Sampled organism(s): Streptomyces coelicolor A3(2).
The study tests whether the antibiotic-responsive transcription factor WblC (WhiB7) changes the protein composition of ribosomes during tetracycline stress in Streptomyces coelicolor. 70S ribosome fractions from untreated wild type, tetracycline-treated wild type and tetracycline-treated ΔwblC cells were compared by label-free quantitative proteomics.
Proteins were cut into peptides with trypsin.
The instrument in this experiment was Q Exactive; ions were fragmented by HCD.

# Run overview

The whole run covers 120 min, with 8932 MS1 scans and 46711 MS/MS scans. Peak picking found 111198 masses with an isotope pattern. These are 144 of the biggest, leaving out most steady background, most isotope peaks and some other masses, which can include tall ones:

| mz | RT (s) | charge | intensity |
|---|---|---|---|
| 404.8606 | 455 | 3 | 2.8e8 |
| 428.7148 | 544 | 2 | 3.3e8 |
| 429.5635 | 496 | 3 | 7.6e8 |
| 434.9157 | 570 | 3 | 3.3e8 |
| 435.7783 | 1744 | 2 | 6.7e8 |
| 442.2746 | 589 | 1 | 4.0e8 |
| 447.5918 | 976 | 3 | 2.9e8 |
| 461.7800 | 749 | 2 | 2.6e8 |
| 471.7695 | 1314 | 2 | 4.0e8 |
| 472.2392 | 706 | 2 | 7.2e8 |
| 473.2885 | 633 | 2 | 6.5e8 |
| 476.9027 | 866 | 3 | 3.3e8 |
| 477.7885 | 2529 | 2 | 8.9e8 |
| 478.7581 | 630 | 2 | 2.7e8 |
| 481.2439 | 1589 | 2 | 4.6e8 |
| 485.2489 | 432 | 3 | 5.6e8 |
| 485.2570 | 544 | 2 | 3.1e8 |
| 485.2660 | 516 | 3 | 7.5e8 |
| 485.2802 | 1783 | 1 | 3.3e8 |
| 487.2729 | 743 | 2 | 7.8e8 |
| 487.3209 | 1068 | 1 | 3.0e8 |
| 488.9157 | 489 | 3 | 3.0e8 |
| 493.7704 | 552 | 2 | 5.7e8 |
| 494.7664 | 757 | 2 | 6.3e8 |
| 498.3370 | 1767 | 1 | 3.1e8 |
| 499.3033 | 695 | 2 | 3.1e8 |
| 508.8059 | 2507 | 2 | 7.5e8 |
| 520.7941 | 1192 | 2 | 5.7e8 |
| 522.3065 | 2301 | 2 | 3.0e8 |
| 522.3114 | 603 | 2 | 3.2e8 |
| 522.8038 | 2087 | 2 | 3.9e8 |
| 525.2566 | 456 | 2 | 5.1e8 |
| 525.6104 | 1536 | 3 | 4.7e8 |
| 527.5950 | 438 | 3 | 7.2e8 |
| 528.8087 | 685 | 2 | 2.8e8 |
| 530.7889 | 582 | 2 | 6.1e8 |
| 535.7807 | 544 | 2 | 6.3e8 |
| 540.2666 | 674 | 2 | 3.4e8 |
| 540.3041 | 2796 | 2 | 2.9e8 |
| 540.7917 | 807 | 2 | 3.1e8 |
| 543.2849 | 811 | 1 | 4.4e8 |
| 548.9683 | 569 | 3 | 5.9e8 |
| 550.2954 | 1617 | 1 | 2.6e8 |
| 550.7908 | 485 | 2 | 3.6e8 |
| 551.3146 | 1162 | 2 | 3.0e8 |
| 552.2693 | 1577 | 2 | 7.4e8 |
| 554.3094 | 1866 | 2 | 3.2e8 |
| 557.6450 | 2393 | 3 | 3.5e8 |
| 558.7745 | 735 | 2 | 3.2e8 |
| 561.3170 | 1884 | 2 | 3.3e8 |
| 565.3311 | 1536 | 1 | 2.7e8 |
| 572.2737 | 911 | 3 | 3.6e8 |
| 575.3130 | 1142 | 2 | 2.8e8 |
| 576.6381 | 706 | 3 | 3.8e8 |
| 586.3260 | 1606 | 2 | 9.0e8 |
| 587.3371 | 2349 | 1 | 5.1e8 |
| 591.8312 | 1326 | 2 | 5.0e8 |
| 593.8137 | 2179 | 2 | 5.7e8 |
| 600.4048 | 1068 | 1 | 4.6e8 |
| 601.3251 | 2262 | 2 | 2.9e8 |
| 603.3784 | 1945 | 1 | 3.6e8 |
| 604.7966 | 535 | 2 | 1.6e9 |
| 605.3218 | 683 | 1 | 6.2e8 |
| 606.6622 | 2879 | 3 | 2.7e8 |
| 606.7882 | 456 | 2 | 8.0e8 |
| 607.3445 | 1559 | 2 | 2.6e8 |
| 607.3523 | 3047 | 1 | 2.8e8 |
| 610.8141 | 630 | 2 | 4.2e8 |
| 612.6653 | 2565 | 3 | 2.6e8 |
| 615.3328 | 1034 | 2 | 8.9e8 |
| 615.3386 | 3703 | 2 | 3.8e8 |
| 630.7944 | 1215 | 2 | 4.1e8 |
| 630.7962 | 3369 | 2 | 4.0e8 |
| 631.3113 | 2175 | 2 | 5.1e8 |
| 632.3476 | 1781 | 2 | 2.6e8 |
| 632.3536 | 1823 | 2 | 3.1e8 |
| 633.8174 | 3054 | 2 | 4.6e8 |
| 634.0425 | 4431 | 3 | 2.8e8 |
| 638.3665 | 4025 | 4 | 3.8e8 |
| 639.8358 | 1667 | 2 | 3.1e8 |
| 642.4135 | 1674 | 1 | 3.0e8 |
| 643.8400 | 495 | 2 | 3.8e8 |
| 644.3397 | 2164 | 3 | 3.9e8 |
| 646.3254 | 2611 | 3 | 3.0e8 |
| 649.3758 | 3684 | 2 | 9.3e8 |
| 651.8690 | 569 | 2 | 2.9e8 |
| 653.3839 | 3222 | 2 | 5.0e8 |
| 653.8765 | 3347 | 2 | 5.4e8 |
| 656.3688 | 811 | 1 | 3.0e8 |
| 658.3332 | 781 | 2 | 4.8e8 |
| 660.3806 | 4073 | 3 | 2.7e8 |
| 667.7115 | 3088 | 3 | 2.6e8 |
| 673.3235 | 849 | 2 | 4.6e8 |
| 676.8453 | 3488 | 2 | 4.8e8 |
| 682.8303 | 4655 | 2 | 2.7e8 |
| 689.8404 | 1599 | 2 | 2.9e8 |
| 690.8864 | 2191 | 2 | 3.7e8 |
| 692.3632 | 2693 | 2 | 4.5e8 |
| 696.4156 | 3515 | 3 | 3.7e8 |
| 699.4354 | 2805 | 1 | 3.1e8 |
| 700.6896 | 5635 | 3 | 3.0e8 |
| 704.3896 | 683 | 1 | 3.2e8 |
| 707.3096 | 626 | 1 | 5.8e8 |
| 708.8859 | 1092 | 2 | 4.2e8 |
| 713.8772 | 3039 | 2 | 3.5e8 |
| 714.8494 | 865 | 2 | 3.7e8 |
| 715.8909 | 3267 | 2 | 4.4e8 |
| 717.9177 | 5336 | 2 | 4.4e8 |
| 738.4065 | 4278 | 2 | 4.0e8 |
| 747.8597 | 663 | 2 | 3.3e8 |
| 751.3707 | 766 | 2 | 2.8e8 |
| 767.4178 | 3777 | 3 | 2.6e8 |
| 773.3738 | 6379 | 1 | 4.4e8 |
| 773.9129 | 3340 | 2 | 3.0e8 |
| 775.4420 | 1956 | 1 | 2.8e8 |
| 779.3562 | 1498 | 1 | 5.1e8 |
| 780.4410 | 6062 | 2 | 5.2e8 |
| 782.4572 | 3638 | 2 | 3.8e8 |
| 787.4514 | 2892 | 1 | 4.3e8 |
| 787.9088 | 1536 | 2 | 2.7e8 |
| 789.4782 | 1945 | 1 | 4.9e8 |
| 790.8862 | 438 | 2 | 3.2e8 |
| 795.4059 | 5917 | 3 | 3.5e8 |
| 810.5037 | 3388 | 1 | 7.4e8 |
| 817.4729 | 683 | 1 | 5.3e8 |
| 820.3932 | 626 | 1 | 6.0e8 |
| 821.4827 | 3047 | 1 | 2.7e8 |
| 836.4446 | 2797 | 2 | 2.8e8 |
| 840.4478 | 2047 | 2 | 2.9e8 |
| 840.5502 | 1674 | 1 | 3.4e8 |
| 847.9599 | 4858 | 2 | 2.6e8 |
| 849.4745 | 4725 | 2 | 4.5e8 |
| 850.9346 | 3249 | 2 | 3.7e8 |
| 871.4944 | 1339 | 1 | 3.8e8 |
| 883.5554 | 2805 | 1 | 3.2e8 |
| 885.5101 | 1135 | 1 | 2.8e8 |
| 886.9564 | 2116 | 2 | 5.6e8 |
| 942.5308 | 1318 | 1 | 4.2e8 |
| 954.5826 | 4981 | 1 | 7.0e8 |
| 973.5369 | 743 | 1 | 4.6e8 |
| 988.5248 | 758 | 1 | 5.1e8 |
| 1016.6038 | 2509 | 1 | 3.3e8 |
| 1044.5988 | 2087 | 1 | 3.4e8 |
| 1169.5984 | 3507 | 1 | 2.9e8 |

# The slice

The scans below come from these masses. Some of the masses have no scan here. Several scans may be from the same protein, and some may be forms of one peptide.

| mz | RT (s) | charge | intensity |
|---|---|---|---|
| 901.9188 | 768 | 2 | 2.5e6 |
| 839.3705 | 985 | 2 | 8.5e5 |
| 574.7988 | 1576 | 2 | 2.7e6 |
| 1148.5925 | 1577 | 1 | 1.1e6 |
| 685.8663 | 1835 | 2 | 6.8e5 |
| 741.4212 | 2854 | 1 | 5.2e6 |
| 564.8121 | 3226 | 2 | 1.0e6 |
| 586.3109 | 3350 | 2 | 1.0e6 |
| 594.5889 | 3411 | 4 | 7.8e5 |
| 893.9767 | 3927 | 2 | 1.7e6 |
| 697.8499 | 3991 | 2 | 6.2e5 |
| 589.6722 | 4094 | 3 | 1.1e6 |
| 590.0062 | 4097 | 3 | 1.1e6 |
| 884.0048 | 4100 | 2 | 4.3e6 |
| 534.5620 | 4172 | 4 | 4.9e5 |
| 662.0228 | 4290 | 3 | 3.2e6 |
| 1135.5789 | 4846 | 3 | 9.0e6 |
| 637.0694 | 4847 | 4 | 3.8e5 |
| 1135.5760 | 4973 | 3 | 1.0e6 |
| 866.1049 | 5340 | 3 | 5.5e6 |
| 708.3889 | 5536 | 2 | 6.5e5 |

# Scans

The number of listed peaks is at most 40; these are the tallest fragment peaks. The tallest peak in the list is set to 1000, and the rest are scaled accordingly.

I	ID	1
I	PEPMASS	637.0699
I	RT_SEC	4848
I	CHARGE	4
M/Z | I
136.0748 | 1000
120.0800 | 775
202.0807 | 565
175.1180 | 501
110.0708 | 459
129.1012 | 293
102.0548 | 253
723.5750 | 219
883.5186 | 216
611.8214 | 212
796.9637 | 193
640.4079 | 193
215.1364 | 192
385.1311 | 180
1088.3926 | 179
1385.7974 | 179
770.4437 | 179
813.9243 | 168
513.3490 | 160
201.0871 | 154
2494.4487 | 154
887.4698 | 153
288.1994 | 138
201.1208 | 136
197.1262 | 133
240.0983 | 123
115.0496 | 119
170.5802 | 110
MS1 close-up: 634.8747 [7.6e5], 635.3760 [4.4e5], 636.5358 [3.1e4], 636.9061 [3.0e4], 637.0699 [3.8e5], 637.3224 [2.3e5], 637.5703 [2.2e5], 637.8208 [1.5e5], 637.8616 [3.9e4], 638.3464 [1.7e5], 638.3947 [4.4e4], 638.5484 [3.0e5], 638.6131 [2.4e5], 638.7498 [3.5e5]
Suggested sequence: SNAELEQFAYVASHDLQEPLRK
Match confidence: very likely
From: histidine kinase (SCO0871, Q9RD38)
Labelled peaks: 102.0548 -> immonium E, 110.0708 -> immonium H, 120.0800 -> immonium F, 129.1012 -> y(1)-H2O, 136.0748 -> immonium Y, 202.0807 -> b(2), 385.1311 -> b(4)-NH3, 513.3490 -> y(4), 611.8214 -> y(10)++, 770.4437 -> y(6), 813.9243 -> y(14)++, 883.5186 -> y(7), 887.4698 -> y(15)++

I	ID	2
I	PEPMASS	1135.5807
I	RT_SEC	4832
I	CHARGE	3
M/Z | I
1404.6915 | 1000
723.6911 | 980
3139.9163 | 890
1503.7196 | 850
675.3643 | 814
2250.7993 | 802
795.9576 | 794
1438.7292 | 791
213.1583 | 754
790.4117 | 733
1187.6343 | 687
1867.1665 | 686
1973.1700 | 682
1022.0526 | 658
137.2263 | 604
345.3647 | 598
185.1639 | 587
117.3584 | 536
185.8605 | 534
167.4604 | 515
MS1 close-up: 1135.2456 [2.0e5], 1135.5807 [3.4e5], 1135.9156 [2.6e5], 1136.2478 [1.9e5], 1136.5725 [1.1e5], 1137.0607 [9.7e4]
Suggested sequence: IVAELDASYRQQEVLTRQTADLDAQAVELR at M+3
Match confidence: toss-up
Could also be: VLVFATGDRAEAATAAGADIVGSDELIDEVSKGR at M+1 (long shot); IVAELDASYRQQEVLTRQ[+0.9840]TADLDAQAVELR at M+2 (long shot); IVAELDASYRQQEVLTRQTADLDAQ[+0.9840]AVELR at M+2 (long shot)
From: histidine kinase (SCO0871, Q9RD38), if the peptide is right
Labelled peaks, assuming the first: 185.1639 -> a(2), 213.1583 -> b(2), 1438.7292 -> y(25)++, 1503.7196 -> b(13)

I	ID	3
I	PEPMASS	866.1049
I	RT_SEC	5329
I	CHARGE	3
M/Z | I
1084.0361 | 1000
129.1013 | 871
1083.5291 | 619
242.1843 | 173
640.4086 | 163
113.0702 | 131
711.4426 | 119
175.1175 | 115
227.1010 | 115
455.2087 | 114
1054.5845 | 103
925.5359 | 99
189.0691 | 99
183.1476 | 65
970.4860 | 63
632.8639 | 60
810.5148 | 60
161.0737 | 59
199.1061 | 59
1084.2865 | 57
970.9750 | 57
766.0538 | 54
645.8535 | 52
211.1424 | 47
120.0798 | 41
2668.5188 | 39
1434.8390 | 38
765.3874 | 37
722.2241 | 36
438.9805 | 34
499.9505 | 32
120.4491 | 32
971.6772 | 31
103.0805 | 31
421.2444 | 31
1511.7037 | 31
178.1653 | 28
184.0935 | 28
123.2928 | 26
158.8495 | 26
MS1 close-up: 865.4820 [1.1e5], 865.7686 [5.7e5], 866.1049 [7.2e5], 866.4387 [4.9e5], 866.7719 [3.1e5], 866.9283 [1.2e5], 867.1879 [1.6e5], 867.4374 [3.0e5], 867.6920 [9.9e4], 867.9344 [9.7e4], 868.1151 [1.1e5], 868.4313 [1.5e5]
Suggested sequence: unidentified

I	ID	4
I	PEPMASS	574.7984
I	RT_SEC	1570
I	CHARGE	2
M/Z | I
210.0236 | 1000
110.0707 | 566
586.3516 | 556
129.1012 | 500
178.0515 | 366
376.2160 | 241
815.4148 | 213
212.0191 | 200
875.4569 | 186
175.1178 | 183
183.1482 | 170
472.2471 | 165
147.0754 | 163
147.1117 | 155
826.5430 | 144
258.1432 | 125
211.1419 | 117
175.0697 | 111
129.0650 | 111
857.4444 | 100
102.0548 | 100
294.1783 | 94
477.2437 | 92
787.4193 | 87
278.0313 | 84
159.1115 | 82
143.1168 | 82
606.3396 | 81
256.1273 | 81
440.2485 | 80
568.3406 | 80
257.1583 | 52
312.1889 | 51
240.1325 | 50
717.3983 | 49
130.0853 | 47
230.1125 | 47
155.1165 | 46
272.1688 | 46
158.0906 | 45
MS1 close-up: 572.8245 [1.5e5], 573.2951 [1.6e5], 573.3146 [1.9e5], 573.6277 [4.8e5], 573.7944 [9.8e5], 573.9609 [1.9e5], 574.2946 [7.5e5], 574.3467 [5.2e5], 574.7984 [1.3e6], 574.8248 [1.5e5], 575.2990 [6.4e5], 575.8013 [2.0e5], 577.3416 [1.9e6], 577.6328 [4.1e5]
Suggested sequence: SSVGTMPLTQK
Match confidence: near certain
From: Proton transport protein (SCO4498, Q9L0U6)
Labelled peaks: 129.1012 -> y(1)-H2O, 130.0853 -> y(1)-NH3, 147.0754 -> a(2), 147.1117 -> y(1), 175.0697 -> b(2), 256.1273 -> b(3)-H2O, 257.1583 -> y(2)-H2O, 258.1432 -> y(2)-NH3, 294.1783 -> PLT-H2O internal, 312.1889 -> PLT internal, 376.2160 -> y(3), 440.2485 -> PLTQ internal, 568.3406 -> y(5)-H2O, 586.3516 -> y(5), 857.4444 -> y(8)-H2O, 875.4569 -> y(8)

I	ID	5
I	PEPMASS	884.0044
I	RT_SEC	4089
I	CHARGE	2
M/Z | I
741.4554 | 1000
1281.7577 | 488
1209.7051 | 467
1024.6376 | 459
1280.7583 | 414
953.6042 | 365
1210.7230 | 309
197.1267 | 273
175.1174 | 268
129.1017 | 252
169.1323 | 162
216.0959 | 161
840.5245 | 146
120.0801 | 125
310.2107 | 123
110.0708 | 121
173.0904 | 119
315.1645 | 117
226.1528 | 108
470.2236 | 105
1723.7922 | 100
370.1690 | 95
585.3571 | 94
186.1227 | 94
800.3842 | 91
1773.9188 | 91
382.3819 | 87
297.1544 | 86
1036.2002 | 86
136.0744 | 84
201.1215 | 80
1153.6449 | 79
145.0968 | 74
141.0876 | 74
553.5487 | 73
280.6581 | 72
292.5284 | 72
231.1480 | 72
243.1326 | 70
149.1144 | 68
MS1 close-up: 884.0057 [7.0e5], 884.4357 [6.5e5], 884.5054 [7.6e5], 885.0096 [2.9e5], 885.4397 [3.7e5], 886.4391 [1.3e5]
Suggested sequence: TATNVAGQALVPVIVSAR
Match confidence: very likely
From: Proton transport protein (SCO4498, Q9L0U6)
Labelled peaks: 145.0968 -> a(2), 169.1323 -> VP-CO internal, 173.0904 -> b(2), 175.1174 -> y(1), 197.1267 -> VP internal, 216.0959 -> TN internal, 297.1544 -> TNV-H2O internal, 310.2107 -> LVP internal, 315.1645 -> TNV internal, 370.1690 -> b(4)-H2O, 470.2236 -> b(5)-NH3, 741.4554 -> y(7), 840.5245 -> y(8), 953.6042 -> y(9), 1024.6376 -> y(10), 1280.7583 -> y(13), 1281.7577 -> y(13) 13C

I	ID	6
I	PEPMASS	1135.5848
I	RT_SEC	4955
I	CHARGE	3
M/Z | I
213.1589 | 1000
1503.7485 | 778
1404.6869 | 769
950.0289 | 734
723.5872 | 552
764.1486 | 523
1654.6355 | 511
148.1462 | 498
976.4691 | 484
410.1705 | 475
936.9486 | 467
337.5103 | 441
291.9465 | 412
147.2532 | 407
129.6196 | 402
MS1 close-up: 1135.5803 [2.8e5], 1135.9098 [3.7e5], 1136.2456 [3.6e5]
Suggested sequence: IVAELDASYRQQEVLTRQTADLDAQAVELR at M+3
Match confidence: long shot
Could also be: IVAELDASYRQQEVLTRQ[+0.9840]TADLDAQAVELR at M+2 (long shot); IVAELDASYRQQEVLTRQTADLDAQ[+0.9840]AVELR at M+2 (long shot)
The extra dalton could be deamidation or an isotope peak.
From: histidine kinase (SCO0871, Q9RD38), if the peptide is right
Labelled peaks, assuming the first: 213.1589 -> b(2), 950.0289 -> y(17)++, 1503.7485 -> b(13)

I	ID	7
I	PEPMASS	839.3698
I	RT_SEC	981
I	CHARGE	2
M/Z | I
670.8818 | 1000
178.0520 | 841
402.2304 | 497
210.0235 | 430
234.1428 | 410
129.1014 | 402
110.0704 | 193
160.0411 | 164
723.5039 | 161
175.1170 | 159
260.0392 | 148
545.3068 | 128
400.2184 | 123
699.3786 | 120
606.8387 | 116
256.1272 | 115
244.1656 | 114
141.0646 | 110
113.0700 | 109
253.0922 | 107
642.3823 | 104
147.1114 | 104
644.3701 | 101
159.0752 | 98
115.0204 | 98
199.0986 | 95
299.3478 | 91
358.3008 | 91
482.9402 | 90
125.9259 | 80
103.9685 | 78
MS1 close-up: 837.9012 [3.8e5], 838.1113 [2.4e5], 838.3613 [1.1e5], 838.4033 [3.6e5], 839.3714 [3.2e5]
Suggested sequence: none found

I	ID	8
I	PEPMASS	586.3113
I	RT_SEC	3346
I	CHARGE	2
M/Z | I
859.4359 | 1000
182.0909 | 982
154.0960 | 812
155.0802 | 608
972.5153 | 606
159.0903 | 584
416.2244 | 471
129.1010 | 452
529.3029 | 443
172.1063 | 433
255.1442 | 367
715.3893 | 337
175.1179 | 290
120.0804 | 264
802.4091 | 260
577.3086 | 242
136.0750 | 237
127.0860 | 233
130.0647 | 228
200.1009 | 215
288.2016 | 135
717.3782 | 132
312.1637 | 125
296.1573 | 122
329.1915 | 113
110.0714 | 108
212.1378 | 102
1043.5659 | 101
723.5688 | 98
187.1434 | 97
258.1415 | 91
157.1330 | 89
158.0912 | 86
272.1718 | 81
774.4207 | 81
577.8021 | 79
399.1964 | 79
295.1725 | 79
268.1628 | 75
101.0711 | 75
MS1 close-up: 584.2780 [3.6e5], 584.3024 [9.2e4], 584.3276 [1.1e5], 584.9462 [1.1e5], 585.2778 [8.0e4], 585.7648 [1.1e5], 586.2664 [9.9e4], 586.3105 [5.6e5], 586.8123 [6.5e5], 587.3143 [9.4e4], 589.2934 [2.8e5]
Suggested sequence: QAIGSWLSGPR
Match confidence: near certain
From: Integral membrane protein (SCO2197, Q9S2N9)
Labelled peaks: 101.0711 -> a(1), 127.0860 -> GP-CO internal, 155.0802 -> GP internal, 158.0912 -> y(1)-NH3, 159.0903 -> immonium W, 172.1063 -> a(2), 175.1179 -> y(1), 182.0909 -> b(2)-H2O, 200.1009 -> b(2), 255.1442 -> y(2)-NH3, 258.1415 -> IGS internal, 272.1718 -> y(2), 295.1725 -> b(3)-H2O, 296.1573 -> b(3)-NH3, 312.1637 -> y(3)-NH3, 329.1915 -> y(3), 399.1964 -> y(4)-NH3, 416.2244 -> y(4), 529.3029 -> y(5), 577.3086 -> precursor-H2O++, 577.8021 -> precursor-NH3++, 715.3893 -> y(6), 802.4091 -> y(7), 859.4359 -> y(8), 972.5153 -> y(9), 1043.5659 -> y(10)

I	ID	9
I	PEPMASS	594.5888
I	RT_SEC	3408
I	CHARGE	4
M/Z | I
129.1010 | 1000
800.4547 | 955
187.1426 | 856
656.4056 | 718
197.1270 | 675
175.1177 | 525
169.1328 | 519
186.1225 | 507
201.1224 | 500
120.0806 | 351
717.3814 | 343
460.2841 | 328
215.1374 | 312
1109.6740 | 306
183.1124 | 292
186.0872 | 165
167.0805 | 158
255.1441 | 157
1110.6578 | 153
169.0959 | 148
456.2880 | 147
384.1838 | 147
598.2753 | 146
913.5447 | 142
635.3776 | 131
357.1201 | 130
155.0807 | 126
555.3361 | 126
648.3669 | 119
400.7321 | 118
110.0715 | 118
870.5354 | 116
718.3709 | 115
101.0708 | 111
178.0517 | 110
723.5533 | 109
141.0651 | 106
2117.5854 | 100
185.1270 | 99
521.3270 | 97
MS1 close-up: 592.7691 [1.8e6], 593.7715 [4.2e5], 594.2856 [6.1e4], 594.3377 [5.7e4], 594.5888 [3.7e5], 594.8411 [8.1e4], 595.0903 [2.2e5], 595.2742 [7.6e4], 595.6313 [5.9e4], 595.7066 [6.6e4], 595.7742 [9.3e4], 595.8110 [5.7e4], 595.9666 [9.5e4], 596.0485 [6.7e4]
Suggested sequence: LGKPGTQVDLAGGAPVLPKDLTAR at M+1
Match confidence: toss-up
From: D-alanyl-D-alanine carboxypeptidase (SCO4847, Q9KZ99), if the peptide is right
Labelled peaks: 101.0708 -> immonium Q, 175.1177 -> y(1), 186.0872 -> AGG internal, 384.1838 -> PGTQ internal, 400.7321 -> y(7)++, 460.2841 -> y(4), 555.3361 -> y(10)++, 598.2753 -> PGTQVD internal, 800.4547 -> y(7), 913.5447 -> y(8), 1109.6740 -> y(10)

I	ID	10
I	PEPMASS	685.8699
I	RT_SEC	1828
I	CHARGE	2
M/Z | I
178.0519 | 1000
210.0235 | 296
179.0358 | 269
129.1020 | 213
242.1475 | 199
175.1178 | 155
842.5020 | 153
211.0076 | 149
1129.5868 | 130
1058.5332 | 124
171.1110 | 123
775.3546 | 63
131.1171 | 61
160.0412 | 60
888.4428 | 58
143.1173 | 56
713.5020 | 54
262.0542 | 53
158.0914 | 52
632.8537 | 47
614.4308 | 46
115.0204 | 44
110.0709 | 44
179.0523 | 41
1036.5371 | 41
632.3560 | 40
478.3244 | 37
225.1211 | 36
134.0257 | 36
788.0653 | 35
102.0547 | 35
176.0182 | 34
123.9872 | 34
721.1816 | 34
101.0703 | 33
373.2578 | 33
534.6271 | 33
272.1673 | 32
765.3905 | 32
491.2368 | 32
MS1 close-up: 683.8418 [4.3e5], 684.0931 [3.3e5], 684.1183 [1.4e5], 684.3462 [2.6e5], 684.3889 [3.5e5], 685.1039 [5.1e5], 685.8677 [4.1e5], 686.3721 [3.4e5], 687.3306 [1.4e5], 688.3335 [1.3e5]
Suggested sequence: LQAGLINQETGAR
Match confidence: very likely
From: histidine kinase (SCO0871, Q9RD38)
Labelled peaks: 101.0703 -> immonium Q, 102.0547 -> immonium E, 158.0914 -> y(1)-NH3, 175.1178 -> y(1), 225.1211 -> b(2)-NH3, 242.1475 -> b(2), 775.3546 -> y(7), 888.4428 -> y(8), 1129.5868 -> y(11)

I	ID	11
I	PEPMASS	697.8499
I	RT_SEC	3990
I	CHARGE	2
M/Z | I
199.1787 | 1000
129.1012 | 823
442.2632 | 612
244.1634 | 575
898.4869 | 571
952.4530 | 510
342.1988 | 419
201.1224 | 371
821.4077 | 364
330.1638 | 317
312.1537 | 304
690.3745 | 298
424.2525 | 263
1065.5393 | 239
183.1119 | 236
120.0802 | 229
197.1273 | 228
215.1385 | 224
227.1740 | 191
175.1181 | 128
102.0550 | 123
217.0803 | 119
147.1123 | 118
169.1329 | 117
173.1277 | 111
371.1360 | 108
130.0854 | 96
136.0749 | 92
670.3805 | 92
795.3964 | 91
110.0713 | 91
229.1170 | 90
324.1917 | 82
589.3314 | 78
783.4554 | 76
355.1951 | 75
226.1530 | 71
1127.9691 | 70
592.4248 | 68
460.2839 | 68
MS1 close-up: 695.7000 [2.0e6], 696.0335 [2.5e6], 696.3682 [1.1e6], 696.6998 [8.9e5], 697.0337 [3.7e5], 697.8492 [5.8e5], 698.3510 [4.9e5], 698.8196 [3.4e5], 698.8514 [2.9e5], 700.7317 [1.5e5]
Suggested sequence: ISELMMTEALTR
Match confidence: near certain
From: Large ribosomal subunit assembly factor BipA (bipA, Q93IU4)
Labelled peaks: 102.0550 -> immonium E, 173.1277 -> a(2), 175.1181 -> y(1), 183.1119 -> b(2)-H2O, 201.1224 -> b(2), 312.1537 -> b(3)-H2O, 330.1638 -> b(3), 460.2839 -> y(4), 589.3314 -> y(5), 690.3745 -> y(6), 821.4077 -> y(7), 952.4530 -> y(8), 1065.5393 -> y(9)

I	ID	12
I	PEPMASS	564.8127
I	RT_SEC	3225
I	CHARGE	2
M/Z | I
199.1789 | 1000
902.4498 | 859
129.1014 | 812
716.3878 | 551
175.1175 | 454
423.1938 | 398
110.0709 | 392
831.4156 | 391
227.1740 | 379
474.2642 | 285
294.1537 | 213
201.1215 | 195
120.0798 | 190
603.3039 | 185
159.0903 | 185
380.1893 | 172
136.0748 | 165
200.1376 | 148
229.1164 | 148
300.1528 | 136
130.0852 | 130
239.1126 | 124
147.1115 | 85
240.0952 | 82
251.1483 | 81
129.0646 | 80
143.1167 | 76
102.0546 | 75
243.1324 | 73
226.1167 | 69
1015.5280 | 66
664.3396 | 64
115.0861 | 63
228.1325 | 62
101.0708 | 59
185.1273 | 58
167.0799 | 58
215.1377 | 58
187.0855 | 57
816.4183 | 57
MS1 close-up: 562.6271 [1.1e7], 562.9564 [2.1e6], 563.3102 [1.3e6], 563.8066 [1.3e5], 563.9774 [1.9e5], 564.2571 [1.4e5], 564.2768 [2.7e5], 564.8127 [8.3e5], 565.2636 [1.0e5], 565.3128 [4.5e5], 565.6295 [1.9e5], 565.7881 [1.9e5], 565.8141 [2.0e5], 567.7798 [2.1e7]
Suggested sequence: LLADLEAVER
Match confidence: near certain
From: histidine kinase (SCO0871, Q9RD38)
Labelled peaks: 102.0546 -> immonium E, 175.1175 -> y(1), 185.1273 -> LA internal, 199.1789 -> a(2), 201.1215 -> DL-CO internal, 215.1377 -> LE-CO internal, 227.1740 -> b(2), 229.1164 -> DL internal, 243.1324 -> LE internal, 300.1528 -> LAD internal, 474.2642 -> y(4), 603.3039 -> y(5), 716.3878 -> y(6), 831.4156 -> y(7), 902.4498 -> y(8), 1015.5280 -> y(9)

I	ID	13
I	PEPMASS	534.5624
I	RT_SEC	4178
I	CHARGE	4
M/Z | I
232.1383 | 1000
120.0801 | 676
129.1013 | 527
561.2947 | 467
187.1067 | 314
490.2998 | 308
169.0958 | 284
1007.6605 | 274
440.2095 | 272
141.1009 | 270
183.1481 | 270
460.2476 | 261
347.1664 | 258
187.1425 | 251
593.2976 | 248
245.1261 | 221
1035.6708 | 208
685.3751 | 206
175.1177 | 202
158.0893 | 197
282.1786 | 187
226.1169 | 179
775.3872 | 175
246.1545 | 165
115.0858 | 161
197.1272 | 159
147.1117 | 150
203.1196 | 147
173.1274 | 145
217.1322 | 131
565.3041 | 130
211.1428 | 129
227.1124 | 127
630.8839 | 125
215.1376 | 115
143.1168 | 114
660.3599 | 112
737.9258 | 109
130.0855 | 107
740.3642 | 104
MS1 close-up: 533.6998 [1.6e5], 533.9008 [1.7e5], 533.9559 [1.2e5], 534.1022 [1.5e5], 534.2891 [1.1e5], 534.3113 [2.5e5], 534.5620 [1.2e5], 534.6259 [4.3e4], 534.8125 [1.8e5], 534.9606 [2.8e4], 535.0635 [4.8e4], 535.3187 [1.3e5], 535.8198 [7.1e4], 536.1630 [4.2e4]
Suggested sequence: no reliable match

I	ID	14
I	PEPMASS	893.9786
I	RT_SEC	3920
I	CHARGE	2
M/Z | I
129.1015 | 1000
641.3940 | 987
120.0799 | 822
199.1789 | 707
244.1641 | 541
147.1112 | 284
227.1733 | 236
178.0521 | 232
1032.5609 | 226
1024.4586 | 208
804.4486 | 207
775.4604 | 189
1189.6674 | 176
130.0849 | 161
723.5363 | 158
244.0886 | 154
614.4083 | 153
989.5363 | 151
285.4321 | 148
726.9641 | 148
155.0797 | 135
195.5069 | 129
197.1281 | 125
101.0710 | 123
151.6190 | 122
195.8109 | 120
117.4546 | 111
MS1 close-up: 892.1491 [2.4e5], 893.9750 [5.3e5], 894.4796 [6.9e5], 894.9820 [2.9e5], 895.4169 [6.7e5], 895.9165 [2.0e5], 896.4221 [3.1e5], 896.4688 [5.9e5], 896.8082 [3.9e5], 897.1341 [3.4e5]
Suggested sequence: LLAGDADVEVYPGIAGVK
Match confidence: very likely
From: D-alanyl-D-alanine carboxypeptidase (SCO4847, Q9KZ99)
Labelled peaks: 129.1015 -> y(1)-H2O, 130.0849 -> y(1)-NH3, 147.1112 -> y(1), 199.1789 -> a(2), 227.1733 -> b(2), 244.0886 -> AGD internal, 641.3940 -> y(7), 804.4486 -> y(8), 1032.5609 -> y(10)

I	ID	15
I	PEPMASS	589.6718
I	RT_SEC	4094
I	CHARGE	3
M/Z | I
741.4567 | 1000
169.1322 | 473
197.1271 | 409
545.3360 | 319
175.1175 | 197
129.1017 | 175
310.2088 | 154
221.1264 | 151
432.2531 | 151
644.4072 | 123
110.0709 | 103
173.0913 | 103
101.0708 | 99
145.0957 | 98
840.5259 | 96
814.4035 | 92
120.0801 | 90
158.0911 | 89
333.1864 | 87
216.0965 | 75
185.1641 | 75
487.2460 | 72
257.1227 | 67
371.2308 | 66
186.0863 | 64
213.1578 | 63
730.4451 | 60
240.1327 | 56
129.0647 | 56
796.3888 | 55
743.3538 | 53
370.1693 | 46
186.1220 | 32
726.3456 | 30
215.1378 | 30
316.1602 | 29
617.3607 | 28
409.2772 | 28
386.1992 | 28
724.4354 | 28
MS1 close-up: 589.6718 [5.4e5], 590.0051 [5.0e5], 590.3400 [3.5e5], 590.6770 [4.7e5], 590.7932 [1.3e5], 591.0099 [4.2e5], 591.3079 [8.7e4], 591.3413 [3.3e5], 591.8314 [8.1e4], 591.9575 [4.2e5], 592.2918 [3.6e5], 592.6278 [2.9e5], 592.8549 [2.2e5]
Same neutral mass as scan 5, at another charge and at about the same time. Shared peaks include that scan's b(2), y(1), y(7) and y(8).
Suggested sequence: TATNVAGQALVPVIVSAR
Match confidence: near certain
From: Proton transport protein (SCO4498, Q9L0U6)
Labelled peaks: 101.0708 -> immonium Q, 129.0647 -> AG internal, 145.0957 -> a(2), 158.0911 -> y(1)-NH3, 169.1322 -> VP-CO internal, 173.0913 -> b(2), 175.1175 -> y(1), 185.1641 -> LV-CO internal, 186.0863 -> GQ internal, 197.1271 -> VP internal, 213.1578 -> LV internal, 216.0965 -> TN internal, 257.1227 -> AGQ internal, 310.2088 -> LVP internal, 316.1602 -> y(3)-NH3, 333.1864 -> y(3), 370.1693 -> b(4)-H2O, 371.2308 -> y(7)++, 386.1992 -> ATNV internal, 409.2772 -> LVPV internal, 432.2531 -> y(4), 487.2460 -> b(5), 545.3360 -> y(5), 644.4072 -> y(6), 724.4354 -> y(7)-NH3, 726.3456 -> b(8)-NH3, 741.4567 -> y(7), 743.3538 -> b(8), 796.3888 -> b(9)-H2O, 814.4035 -> b(9), 840.5259 -> y(8)

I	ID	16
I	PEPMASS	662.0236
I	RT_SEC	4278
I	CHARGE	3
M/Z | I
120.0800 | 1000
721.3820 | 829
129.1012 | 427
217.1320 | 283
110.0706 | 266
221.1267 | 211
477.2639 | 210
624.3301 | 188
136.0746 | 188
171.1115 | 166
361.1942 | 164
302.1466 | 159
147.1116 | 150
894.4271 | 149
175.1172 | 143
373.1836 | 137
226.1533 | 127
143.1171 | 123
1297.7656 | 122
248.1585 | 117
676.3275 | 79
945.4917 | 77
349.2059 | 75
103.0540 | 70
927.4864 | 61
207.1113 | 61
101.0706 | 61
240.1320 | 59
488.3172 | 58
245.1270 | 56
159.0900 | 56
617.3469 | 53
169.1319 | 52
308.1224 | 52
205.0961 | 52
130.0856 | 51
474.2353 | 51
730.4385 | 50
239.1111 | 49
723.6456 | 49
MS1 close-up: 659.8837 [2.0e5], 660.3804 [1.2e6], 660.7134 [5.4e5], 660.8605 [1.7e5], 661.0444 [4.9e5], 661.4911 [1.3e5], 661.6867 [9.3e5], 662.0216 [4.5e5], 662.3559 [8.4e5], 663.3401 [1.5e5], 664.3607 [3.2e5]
Suggested sequence: LGVPKEYASFAVPFGATTK at M+1
Match confidence: very likely
From: Proton transport protein (SCO4498, Q9L0U6)
Labelled peaks: 120.0800 -> immonium F, 129.1012 -> y(1)-H2O, 130.0856 -> y(1)-NH3, 136.0746 -> immonium Y, 143.1171 -> a(2), 147.1116 -> y(1), 171.1115 -> b(2), 205.0961 -> FG internal, 217.1320 -> PF-CO internal, 226.1533 -> PK internal, 245.1270 -> PF internal, 248.1585 -> y(2), 302.1466 -> PFG internal, 349.2059 -> y(3), 361.1942 -> y(7)++, 373.1836 -> PFGA internal, 477.2639 -> y(5), 624.3301 -> y(6), 676.3275 -> PKEYAS internal, 721.3820 -> y(7), 927.4864 -> b(9)-H2O, 945.4917 -> b(9)

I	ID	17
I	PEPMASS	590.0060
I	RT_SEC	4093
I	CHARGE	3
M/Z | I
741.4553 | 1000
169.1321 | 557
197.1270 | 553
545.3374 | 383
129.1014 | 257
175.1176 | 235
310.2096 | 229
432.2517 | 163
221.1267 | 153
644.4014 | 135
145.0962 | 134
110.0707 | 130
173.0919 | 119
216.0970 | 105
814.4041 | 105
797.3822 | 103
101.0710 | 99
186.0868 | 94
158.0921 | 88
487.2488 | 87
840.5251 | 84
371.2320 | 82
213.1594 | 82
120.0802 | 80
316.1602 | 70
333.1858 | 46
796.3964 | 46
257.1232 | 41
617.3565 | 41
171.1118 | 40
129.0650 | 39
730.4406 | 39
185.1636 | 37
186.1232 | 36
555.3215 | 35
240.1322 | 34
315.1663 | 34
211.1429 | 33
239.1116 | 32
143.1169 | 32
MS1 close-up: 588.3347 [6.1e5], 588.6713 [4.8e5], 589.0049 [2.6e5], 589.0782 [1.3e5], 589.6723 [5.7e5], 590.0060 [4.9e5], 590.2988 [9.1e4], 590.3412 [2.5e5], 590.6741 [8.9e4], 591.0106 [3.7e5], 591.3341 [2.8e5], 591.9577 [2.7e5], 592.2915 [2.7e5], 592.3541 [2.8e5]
Suggested sequence: TATNVAGQALVPVIVSAR at M+1
Match confidence: near certain
From: Proton transport protein (SCO4498, Q9L0U6)
Labelled peaks: 101.0710 -> immonium Q, 129.0650 -> AG internal, 143.1169 -> VA-CO internal, 145.0962 -> a(2), 158.0921 -> y(1)-NH3, 169.1321 -> VP-CO internal, 171.1118 -> VA internal, 173.0919 -> b(2), 175.1176 -> y(1), 185.1636 -> LV-CO internal, 186.0868 -> GQ internal, 197.1270 -> VP internal, 213.1594 -> LV internal, 216.0970 -> TN internal, 257.1232 -> AGQ internal, 310.2096 -> LVP internal, 315.1663 -> TNV internal, 316.1602 -> y(3)-NH3, 333.1858 -> y(3), 371.2320 -> y(7)++, 432.2517 -> y(4), 487.2488 -> b(5), 545.3374 -> y(5), 644.4014 -> y(6), 741.4553 -> y(7), 796.3964 -> b(9)-H2O, 797.3822 -> b(9)-NH3, 814.4041 -> b(9), 840.5251 -> y(8)

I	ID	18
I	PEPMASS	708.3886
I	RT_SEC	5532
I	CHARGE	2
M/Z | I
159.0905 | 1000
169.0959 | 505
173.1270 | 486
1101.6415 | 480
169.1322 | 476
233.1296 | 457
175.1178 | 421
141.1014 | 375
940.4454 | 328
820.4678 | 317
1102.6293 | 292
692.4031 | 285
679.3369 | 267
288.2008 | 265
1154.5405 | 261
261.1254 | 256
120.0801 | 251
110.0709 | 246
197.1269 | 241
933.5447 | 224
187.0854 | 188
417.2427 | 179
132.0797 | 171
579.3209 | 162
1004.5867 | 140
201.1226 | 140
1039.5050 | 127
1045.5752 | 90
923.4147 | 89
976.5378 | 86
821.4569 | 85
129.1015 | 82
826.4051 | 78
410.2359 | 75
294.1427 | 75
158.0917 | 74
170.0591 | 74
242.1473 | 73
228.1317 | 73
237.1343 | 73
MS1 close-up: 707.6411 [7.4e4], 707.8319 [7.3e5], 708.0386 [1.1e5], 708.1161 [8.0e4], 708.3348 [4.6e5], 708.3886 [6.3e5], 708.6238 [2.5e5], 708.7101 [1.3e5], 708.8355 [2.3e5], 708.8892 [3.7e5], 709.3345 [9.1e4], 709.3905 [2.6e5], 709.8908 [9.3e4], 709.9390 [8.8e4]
Suggested sequence: GAWPAIQLAFVSR
Match confidence: near certain
From: Proton transport protein (SCO4498, Q9L0U6)
Labelled peaks: 120.0801 -> immonium F, 158.0917 -> y(1)-NH3, 159.0905 -> immonium W, 175.1178 -> y(1), 410.2359 -> PAIQ internal, 579.3209 -> y(5), 692.4031 -> y(6), 820.4678 -> y(7), 933.5447 -> y(8), 1004.5867 -> y(9), 1101.6415 -> y(10)
Looks chimeric with: M[+15.9949]LDVNFFDELR (2+, m/z 707.83): 261.1254 -> b(2), 288.2008 -> y(2), 417.2427 -> y(3), 679.3369 -> y(5), 826.4051 -> y(6), 940.4454 -> y(7), 1154.5405 -> y(9)

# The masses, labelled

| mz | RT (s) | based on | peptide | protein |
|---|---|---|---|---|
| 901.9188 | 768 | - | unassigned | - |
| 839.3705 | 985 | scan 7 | unassigned | - |
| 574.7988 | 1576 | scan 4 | SSVGTMPLTQK | Proton transport protein (Q9L0U6) |
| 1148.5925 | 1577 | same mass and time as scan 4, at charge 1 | SSVGTMPLTQK | Proton transport protein (Q9L0U6) |
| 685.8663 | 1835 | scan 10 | LQAGLINQETGAR | histidine kinase (Q9RD38) |
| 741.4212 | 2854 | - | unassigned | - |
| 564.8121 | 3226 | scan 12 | LLADLEAVER | histidine kinase (Q9RD38) |
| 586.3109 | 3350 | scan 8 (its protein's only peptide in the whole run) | QAIGSWLSGPR | Integral membrane protein (Q9S2N9) (rests on one peptide) |
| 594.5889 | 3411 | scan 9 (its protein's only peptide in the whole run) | LGKPGTQVDLAGGAPVLPKDLTAR at M+1 (uncertain) | D-alanyl-D-alanine carboxypeptidase (Q9KZ99), if the peptide is right (rests on one peptide) |
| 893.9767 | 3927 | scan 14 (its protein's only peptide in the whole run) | LLAGDADVEVYPGIAGVK | D-alanyl-D-alanine carboxypeptidase (Q9KZ99) (rests on one peptide) |
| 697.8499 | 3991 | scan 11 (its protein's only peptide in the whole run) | ISELMMTEALTR | bipA (rests on one peptide) |
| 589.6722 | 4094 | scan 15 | TATNVAGQALVPVIVSAR | Proton transport protein (Q9L0U6) |
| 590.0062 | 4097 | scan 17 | TATNVAGQALVPVIVSAR at M+1 | Proton transport protein (Q9L0U6) |
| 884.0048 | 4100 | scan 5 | TATNVAGQALVPVIVSAR | Proton transport protein (Q9L0U6) |
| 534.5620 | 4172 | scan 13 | unassigned | - |
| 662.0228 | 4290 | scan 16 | LGVPKEYASFAVPFGATTK at M+1 | Proton transport protein (Q9L0U6) |
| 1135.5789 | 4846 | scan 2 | IVAELDASYRQQEVLTRQTADLDAQAVELR at M+3 (only a guess) | histidine kinase (Q9RD38), if the peptide is right |
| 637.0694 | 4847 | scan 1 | SNAELEQFAYVASHDLQEPLRK | histidine kinase (Q9RD38) |
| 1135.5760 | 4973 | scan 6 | IVAELDASYRQQEVLTRQTADLDAQAVELR at M+3 (only a guess) | histidine kinase (Q9RD38), if the peptide is right |
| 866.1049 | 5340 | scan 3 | unassigned | - |
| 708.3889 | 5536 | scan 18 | GAWPAIQLAFVSR | Proton transport protein (Q9L0U6) |

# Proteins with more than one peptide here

- Scans 1, 10 and 12: 3 peptides of histidine kinase (SCO0871, Q9RD38). These scans cover residues 57-69, 107-116 and 287-308 of its 531 residues. Scans 2 and 6 may belong here too.
- Scans 4, 5, 15, 16, 17 and 18: 4 peptides of Proton transport protein (SCO4498, Q9L0U6). These scans cover residues 261-284, 289-307 and 389-406 of its 440 residues.